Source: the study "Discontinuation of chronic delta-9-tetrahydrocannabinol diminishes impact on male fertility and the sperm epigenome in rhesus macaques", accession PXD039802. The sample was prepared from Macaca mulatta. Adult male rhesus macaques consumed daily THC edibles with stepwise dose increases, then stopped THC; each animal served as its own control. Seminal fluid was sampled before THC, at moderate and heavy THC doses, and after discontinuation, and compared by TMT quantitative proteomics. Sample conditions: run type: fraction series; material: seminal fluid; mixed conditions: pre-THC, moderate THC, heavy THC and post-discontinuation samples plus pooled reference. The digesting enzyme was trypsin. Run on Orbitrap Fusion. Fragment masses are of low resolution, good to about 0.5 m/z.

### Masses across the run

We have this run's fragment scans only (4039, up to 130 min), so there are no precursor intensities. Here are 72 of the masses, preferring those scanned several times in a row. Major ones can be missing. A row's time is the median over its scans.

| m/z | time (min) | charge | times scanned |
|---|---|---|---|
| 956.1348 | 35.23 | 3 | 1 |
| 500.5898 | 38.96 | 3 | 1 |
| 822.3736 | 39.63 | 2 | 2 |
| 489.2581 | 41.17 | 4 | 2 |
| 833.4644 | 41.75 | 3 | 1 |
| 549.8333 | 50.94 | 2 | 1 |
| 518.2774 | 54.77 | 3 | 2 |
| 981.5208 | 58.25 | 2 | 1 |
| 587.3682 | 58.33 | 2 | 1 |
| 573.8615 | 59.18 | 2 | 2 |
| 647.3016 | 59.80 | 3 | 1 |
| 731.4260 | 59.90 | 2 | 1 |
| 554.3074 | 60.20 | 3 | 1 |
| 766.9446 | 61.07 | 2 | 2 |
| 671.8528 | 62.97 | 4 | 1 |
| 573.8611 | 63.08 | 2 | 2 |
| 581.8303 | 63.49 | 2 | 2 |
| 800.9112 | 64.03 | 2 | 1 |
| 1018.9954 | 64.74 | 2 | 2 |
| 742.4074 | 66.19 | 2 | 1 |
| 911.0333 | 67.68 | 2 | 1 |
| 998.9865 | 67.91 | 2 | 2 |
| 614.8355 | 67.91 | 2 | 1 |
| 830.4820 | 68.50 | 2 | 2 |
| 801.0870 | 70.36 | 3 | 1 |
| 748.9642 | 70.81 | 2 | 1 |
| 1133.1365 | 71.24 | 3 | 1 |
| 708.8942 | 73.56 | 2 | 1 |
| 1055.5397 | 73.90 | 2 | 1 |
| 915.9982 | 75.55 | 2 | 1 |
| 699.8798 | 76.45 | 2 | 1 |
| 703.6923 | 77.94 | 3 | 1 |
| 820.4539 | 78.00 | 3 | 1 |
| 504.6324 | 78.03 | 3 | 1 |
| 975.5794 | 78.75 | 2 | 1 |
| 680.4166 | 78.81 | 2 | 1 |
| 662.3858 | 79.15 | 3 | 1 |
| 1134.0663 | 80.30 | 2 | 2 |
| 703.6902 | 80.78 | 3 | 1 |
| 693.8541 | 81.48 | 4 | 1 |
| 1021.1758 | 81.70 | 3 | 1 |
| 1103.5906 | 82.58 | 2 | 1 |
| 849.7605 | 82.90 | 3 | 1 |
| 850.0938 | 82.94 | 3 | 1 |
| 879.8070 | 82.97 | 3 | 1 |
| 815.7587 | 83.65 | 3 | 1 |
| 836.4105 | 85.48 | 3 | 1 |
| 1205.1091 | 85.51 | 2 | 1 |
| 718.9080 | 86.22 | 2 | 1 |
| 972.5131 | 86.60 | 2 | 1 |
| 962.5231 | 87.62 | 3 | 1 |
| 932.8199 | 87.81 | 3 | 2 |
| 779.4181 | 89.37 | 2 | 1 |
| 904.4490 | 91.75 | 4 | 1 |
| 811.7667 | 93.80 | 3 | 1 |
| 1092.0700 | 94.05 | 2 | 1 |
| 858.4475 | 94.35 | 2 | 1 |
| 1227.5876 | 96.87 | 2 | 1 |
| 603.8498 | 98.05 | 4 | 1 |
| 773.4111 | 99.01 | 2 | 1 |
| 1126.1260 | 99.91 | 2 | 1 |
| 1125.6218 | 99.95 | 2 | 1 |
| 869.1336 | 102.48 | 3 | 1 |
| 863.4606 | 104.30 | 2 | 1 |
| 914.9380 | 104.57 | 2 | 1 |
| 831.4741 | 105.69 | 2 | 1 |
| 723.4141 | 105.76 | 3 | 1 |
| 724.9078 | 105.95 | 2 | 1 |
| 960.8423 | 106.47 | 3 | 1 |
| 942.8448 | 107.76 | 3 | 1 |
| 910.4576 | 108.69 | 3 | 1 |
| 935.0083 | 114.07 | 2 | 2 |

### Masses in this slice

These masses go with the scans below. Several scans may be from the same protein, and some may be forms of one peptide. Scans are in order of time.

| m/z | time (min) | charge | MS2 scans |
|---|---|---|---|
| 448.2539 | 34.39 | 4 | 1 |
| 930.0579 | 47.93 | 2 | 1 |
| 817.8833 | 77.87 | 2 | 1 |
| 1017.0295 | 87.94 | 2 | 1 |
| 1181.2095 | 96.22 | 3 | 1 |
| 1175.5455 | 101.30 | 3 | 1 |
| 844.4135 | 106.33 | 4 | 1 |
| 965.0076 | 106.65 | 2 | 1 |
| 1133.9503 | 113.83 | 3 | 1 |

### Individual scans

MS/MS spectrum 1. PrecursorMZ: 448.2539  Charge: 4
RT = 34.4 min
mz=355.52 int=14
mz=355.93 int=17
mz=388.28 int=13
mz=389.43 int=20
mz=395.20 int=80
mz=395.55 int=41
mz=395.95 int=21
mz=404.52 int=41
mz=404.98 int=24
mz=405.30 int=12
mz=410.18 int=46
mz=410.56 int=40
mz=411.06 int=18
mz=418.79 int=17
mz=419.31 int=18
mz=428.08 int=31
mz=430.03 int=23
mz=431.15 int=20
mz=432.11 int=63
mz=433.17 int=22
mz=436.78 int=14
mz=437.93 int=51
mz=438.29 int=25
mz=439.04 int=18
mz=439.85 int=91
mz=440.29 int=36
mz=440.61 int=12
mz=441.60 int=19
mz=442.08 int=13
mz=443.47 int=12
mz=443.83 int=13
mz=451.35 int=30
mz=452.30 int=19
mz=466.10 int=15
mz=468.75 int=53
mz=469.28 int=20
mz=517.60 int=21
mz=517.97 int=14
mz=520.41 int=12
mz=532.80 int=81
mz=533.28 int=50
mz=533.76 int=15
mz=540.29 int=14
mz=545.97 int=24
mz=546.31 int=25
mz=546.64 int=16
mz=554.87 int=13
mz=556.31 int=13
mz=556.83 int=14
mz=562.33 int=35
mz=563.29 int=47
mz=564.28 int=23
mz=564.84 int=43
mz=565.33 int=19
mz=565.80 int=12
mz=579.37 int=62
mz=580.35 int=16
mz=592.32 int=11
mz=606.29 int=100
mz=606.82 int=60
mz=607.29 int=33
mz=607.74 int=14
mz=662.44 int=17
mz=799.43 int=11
Peak annotations: 410.18 [y(7)+++], 451.35 [y(1)], 468.75 [b(6)++], 532.80 [b(7)++], 563.29 [b(3)], 564.28 [b(3) isotope], 564.84 [y(6)++], 579.37 [y(2)], 580.35 [y(2) isotope], 606.29 [b(8)++], 662.44 [b(4)], 799.43 [b(5)]
Putative peptide: [+304.2071]-SGNVHHQFQK[+304.2071]
Reliability: very high, 99%

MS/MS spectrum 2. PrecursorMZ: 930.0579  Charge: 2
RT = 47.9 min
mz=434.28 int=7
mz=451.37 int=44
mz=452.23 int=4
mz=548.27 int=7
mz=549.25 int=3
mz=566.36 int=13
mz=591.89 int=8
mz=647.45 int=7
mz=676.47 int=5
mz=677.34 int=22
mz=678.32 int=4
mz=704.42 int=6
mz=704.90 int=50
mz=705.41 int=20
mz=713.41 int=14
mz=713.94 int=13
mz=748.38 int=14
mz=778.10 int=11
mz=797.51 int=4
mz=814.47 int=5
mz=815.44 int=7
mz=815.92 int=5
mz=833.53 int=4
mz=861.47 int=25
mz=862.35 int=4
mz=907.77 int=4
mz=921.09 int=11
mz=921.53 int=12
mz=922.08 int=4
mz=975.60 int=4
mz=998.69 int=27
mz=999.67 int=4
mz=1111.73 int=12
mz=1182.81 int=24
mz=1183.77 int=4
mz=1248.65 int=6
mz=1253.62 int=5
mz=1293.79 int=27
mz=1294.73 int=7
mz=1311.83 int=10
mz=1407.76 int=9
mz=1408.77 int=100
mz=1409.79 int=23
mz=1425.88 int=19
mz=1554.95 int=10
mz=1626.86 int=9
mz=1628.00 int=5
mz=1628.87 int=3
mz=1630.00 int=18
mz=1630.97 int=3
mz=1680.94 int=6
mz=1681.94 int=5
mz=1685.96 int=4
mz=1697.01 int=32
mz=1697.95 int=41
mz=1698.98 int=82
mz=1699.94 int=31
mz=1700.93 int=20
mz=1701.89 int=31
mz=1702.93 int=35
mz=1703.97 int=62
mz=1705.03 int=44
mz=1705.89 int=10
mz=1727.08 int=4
Peak annotations: 451.37 [y(1)], 452.23 [y(1) isotope], 548.27 [b(2)], 566.36 [y(2)], 591.89 [y(5)++], 677.34 [b(3)], 678.32 [b(3) isotope], 704.42 [y(7)-H2O++], 704.90 [b(7)++], 713.41 [y(7)++], 748.38 [b(4)], 833.53 [a(5)], 861.47 [b(5)], 862.35 [b(5) isotope], 921.09 [prec-H2O++], 998.69 [y(3)], 999.67 [y(3) isotope], 1111.73 [y(4)], 1182.81 [y(5)], 1183.77 [y(5) isotope], 1293.79 [b(6)], 1311.83 [y(6)], 1408.77 [b(7)], 1409.79 [b(7) isotope], 1425.88 [y(7)]
Putative peptide: [+304.2071]-ENEALK[+304.2071]DK[+304.2071]
Reliability: very high, 99%

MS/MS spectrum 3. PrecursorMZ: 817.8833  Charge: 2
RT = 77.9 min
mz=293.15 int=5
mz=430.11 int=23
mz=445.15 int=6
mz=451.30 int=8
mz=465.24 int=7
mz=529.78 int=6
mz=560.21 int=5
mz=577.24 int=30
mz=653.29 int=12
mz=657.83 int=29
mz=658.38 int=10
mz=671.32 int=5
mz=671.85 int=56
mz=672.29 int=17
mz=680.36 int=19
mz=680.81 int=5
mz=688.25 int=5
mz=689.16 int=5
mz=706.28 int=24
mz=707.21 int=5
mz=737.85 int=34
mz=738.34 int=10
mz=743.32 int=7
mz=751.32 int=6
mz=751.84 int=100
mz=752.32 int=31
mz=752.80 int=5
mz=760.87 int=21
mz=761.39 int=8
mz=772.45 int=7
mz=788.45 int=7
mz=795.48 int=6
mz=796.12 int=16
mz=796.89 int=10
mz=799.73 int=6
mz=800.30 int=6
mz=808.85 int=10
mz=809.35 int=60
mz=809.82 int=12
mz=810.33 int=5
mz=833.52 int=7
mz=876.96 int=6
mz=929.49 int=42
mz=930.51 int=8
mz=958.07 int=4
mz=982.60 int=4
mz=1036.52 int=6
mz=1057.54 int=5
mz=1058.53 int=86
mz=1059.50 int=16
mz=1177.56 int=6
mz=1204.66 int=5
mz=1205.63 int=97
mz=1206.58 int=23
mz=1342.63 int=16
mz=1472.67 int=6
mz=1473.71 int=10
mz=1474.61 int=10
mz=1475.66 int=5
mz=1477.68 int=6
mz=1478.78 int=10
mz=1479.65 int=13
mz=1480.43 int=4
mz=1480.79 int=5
Peak annotations: 293.15 [y(2)], 430.11 [y(3)], 560.21 [y(4)-NH3], 577.24 [y(4)], 653.29 [b(3)], 671.85 [b(8)++], 688.25 [y(5)-H2O], 706.28 [y(5)], 707.21 [y(5) isotope], 751.84 [b(9)++], 788.45 [a(4)], 809.35 [prec-H2O++], 809.82 [prec-NH3++], 929.49 [b(5)], 930.51 [b(5) isotope], 1058.53 [b(6)], 1059.50 [b(6) isotope], 1177.56 [a(7)], 1205.63 [b(7)], 1206.58 [b(7) isotope], 1342.63 [b(8)]
Putative peptide: [+304.2071]-SFNYIEFHC[+57.0215]N
Reliability: very high, 99%

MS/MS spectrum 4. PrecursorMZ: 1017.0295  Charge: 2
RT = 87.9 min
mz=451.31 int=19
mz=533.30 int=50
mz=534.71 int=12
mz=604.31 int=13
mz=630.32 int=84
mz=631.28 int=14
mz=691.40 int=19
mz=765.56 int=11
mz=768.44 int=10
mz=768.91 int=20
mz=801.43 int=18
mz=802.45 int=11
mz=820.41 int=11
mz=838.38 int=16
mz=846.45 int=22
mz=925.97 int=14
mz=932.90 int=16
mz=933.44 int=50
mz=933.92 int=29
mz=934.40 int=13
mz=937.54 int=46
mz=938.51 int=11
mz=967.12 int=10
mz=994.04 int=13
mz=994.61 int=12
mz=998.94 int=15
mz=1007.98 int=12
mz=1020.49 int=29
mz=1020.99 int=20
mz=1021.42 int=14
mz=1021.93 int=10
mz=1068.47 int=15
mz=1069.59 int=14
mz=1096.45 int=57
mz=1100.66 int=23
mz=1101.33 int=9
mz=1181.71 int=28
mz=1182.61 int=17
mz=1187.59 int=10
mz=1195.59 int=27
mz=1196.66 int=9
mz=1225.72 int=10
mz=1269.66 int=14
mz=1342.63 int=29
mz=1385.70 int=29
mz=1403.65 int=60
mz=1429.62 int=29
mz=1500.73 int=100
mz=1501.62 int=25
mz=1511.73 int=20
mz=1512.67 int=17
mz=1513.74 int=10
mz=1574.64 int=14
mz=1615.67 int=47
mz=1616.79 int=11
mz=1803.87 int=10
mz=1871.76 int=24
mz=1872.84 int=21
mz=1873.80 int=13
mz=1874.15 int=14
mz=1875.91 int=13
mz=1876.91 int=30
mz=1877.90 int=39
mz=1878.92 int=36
Peak annotations: 533.30 [y(5) or b(2)], 604.31 [b(3)], 630.32 [y(6)], 631.28 [y(6) isotope], 691.40 [b(4)], 820.41 [b(5)-H2O], 838.38 [b(5)], 846.45 [y(8)], 933.44 [y(9)], 937.54 [b(6)], 938.51 [b(6) isotope], 1007.98 [prec-H2O++], 1096.45 [y(10)], 1100.66 [b(7)], 1187.59 [b(8)], 1195.59 [y(11)], 1196.66 [y(11) isotope], 1342.63 [y(12)], 1385.70 [b(10)-H2O], 1403.65 [b(10)], 1429.62 [y(13)], 1500.73 [y(14)], 1501.62 [y(14) isotope], 1615.67 [y(15)], 1616.79 [y(15) isotope]
Putative peptide: [+304.2071]-LDASFVYSSEPSLASR
Reliability: very high, 99%

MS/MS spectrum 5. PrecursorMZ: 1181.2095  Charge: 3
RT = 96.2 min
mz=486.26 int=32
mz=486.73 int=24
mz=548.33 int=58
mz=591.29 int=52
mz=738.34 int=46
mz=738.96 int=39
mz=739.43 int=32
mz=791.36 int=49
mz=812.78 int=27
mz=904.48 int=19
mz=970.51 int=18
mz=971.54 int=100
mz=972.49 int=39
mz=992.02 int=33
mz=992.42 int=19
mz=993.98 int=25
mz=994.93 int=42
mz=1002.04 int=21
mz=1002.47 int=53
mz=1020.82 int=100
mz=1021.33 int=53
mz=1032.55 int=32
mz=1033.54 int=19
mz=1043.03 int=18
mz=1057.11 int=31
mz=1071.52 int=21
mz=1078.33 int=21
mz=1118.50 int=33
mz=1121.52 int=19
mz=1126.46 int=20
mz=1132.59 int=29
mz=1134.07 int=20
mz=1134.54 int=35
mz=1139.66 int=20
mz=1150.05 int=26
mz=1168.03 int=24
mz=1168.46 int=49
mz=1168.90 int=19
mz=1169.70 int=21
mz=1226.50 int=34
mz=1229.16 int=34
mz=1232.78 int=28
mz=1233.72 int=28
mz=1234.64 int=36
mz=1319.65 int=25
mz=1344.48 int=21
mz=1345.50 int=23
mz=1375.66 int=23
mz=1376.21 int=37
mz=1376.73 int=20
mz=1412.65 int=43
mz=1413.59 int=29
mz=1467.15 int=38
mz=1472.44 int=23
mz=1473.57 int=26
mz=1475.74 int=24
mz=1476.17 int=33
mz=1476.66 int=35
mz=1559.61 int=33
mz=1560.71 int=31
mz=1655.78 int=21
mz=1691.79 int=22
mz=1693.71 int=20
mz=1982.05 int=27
Peak annotations: 486.26 [y(6)++ or b(2)-H2O], 548.33 [y(2)], 738.34 [y(10)++], 971.54 [y(6)], 972.49 [y(6) isotope], 1071.52 [b(6)], 1118.50 [y(7)], 1344.48 [b(8)], 1472.44 [b(9)], 1473.57 [b(9) isotope], 1475.74 [y(10)]
Putative peptide: [+304.2071]-AQC[+57.0215]DEYC[+57.0215]IQGDNC[+57.0215]FPIM[+15.9949]FPPNDPK[+304.2071] selected as M+1
Reliability: low, 60%
Also possible: [+304.2071]-AQC[+57.0215]DEYC[+57.0215]IQGDN[+0.9840]C[+57.0215]FPIM[+15.9949]FPPNDPK[+304.2071] [very low, 10%]; [+304.2071]-AQC[+57.0215]DEYC[+57.0215]IQ[+0.9840]GDNC[+57.0215]FPIM[+15.9949]FPPNDPK[+304.2071] [very low, 10%]

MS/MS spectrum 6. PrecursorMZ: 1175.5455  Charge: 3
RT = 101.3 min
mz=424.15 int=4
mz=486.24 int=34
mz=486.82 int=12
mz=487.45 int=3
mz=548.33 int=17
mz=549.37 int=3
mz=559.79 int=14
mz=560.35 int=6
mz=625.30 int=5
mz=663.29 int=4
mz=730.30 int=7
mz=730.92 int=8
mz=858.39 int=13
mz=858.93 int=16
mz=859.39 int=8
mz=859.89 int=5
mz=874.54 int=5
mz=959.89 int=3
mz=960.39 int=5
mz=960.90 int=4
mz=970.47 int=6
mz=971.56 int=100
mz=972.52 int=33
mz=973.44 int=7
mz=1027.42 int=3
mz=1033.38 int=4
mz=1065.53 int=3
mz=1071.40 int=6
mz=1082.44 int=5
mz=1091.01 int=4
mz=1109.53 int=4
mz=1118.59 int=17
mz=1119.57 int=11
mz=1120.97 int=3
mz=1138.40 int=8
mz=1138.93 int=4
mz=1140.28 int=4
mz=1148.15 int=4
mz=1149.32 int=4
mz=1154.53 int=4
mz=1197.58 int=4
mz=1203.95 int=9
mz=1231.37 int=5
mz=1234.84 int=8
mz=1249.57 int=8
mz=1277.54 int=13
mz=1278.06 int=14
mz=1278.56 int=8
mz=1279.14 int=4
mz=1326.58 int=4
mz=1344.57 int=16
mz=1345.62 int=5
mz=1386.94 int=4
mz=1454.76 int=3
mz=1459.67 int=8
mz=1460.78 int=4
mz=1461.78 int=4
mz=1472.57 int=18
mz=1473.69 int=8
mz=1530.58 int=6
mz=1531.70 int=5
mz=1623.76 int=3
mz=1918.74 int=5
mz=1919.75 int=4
Peak annotations: 486.24 [b(2)-H2O or y(6)++], 548.33 [y(2)], 549.37 [y(2) isotope], 559.79 [y(7)++], 625.30 [y(8)++], 663.29 [y(3)], 730.30 [y(10)++], 874.54 [y(5)], 959.89 [b(13)++], 971.56 [y(6)], 972.52 [y(6) isotope], 1027.42 [y(15)++], 1033.38 [b(14)++], 1071.40 [b(6)], 1091.01 [y(16)++], 1118.59 [y(7)], 1119.57 [y(7) isotope], 1138.40 [b(16)++], 1203.95 [b(17)++], 1231.37 [b(7)], 1249.57 [y(8)], 1277.54 [b(18)++], 1344.57 [b(8)], 1345.62 [b(8) isotope], 1459.67 [y(10)], 1460.78 [y(10) isotope], 1472.57 [b(9)], 1473.69 [b(9) isotope], 1918.74 [b(13)], 1919.75 [b(13) isotope]
Putative peptide: [+304.2071]-AQC[+57.0215]DEYC[+57.0215]IQGDNC[+57.0215]FPIMFPPNDPK[+304.2071]
Reliability: very high, 99%

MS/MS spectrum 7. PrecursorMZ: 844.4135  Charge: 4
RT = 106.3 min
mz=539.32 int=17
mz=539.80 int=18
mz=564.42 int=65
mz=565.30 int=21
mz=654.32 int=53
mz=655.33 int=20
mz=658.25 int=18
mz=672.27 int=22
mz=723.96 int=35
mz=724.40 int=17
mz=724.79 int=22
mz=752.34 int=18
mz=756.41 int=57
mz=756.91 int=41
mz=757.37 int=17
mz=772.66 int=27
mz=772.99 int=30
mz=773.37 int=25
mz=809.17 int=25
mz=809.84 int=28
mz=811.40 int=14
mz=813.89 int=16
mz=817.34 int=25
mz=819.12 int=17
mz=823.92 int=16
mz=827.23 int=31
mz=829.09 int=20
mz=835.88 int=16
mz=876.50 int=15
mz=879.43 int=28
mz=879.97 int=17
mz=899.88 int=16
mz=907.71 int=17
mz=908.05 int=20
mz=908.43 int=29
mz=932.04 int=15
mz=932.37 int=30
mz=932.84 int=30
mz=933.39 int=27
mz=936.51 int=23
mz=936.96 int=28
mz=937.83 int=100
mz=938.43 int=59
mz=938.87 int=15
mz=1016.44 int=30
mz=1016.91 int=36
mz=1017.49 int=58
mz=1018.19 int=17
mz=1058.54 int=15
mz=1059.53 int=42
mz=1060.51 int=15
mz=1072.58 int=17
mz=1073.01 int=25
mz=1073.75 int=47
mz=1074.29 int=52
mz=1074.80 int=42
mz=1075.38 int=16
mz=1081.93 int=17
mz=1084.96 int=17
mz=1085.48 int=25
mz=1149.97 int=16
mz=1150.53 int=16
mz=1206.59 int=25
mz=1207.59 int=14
Peak annotations: 539.32 [b(2)], 564.42 [y(2)], 565.30 [y(2) isotope], 654.32 [b(3)], 655.33 [b(3) isotope], 723.96 [y(15)+++], 752.34 [b(9)++], 756.41 [y(10)++], 813.89 [y(11)++], 817.34 [b(4)], 879.43 [y(12)++], 932.37 [b(12)++], 936.51 [y(13)++], 937.83 [b(20)+++], 1016.91 [y(14)++], 1059.53 [b(6)], 1060.51 [b(6) isotope], 1084.96 [y(15)++], 1206.59 [b(7)], 1207.59 [b(7) isotope]
Putative peptide: [+304.2071]-SFN[+0.9840]YIEFHC[+57.0215]NMDGYVDRIEDLK[+304.2071]
Reliability: high, 90%

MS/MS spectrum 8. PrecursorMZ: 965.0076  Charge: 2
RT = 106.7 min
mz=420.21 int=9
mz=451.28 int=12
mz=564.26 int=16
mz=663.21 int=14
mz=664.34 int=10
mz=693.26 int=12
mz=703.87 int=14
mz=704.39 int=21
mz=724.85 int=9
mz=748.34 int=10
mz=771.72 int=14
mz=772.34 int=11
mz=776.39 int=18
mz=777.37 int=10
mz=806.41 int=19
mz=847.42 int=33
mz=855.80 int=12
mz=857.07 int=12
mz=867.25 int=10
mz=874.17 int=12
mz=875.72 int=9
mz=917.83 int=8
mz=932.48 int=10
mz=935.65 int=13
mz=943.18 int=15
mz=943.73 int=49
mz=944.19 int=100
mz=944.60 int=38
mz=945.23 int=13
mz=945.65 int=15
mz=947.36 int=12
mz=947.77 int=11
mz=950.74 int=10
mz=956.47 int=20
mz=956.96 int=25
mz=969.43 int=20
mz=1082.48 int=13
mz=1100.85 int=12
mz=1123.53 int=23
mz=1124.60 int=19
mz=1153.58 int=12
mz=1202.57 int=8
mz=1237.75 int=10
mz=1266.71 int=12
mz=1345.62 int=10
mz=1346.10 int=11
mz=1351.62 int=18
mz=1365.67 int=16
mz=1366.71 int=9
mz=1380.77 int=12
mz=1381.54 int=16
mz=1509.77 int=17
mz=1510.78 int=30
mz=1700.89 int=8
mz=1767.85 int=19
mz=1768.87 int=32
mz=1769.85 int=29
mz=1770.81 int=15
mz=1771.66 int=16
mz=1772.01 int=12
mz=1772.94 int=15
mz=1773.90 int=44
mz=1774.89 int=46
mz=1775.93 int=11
Peak annotations: 420.21 [b(1)], 564.26 [y(4)], 663.21 [b(3)], 693.26 [y(5)], 748.34 [a(4)], 776.39 [b(4)], 777.37 [b(4) isotope], 806.41 [y(6)], 847.42 [b(5)], 932.48 [a(6)], 969.43 [y(7)], 1082.48 [y(8)], 1123.53 [b(7)], 1124.60 [b(7) isotope], 1153.58 [y(9)], 1266.71 [y(10)], 1365.67 [b(9)], 1366.71 [b(9) isotope], 1380.77 [y(11)], 1509.77 [y(12)]
Putative peptide: [+304.2071]-DENLALYIENQFR
Reliability: very high, 99%

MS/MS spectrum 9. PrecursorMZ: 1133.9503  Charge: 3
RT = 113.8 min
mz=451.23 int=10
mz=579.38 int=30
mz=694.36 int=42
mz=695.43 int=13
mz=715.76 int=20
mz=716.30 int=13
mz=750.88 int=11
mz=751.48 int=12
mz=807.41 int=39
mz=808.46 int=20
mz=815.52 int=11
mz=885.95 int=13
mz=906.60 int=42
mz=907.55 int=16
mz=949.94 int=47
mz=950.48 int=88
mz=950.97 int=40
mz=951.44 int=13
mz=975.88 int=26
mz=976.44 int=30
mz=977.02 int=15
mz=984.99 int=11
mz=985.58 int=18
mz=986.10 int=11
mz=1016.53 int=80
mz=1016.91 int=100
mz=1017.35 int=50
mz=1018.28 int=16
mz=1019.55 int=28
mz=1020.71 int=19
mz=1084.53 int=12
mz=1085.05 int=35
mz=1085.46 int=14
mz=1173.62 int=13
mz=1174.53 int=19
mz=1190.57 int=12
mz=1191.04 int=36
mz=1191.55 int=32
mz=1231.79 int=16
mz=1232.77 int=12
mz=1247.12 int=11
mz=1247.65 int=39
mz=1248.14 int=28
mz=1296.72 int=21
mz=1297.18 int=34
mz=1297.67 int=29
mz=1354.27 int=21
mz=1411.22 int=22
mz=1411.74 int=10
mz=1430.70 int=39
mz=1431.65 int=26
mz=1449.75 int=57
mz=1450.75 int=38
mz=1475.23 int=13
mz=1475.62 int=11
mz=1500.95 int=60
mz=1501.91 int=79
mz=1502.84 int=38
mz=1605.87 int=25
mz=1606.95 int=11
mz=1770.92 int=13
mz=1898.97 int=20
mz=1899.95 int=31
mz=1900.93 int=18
Peak annotations: 451.23 [y(1)], 579.38 [y(2)], 694.36 [y(3)], 695.43 [y(3) isotope], 716.30 [b(10)++], 750.88 [y(11)++], 807.41 [y(4)], 808.46 [y(4) isotope], 815.52 [b(4) or y(12)++], 885.95 [b(13)++], 906.60 [y(5)], 907.55 [y(5) isotope], 950.48 [b(14)++], 984.99 [y(15)++], 1019.55 [y(6)], 1020.71 [y(6) isotope], 1085.05 [b(17)++], 1173.62 [b(8)], 1191.04 [b(19)++], 1231.79 [y(8)], 1232.77 [y(8) isotope], 1247.65 [b(20)++], 1297.18 [b(21)++], 1411.22 [b(23)++], 1475.23 [b(24)++], 1500.95 [y(11)], 1770.92 [b(13)], 1899.95 [b(14)], 1900.93 [b(14) isotope]
Putative peptide: [+304.2071]-ILFHGEGDQ[+0.9840]EPELEPGDVIIVLDQK[+304.2071]
Reliability: moderate, 75%

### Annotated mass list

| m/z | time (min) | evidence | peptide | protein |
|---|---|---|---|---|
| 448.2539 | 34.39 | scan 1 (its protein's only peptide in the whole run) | [+304.2071]-SGNVHHQFQK[+304.2071] | a variant or close relative of Serpin domain-containing protein (A0A1D5QRN4) (rests on one peptide) |
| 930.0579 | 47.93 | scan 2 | [+304.2071]-ENEALK[+304.2071]DK[+304.2071] | EDDM3B |
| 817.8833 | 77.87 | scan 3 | [+304.2071]-SFNYIEFHC[+57.0215]N | EDDM3B |
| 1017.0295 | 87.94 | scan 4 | [+304.2071]-LDASFVYSSEPSLASR | Lactoperoxidase (G7NHR9) |
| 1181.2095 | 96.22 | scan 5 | [+304.2071]-AQC[+57.0215]DEYC[+57.0215]IQGDNC[+57.0215]FPIM[+15.9949]FPPNDPK[+304.2071] selected as M+1 (uncertain) | Lactoperoxidase (G7NHR9), if the peptide is right |
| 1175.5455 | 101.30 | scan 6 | [+304.2071]-AQC[+57.0215]DEYC[+57.0215]IQGDNC[+57.0215]FPIMFPPNDPK[+304.2071] | Lactoperoxidase (G7NHR9) |
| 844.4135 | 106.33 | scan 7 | [+304.2071]-SFN[+0.9840]YIEFHC[+57.0215]NMDGYVDRIEDLK[+304.2071] | EDDM3B |
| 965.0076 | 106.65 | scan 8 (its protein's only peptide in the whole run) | [+304.2071]-DENLALYIENQFR | TFRC (rests on one peptide) |
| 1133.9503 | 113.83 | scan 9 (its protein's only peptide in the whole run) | [+304.2071]-ILFHGEGDQ[+0.9840]EPELEPGDVIIVLDQK[+304.2071] (uncertain) | DNAJA4, if the peptide is right (rests on one peptide) |

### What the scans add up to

- Scans 2, 3 and 7: 3 peptides of Epididymal protein 3B (EDDM3B, F7G6N7). These scans cover residues 56-63 and 119-140 of its 147 residues.
- Scans 4 and 6: 2 peptides of Lactoperoxidase (EGK_08576, G7NHR9). These scans cover residues 244-267 and 304-319 of its 715 residues. Scan 5 may belong here too.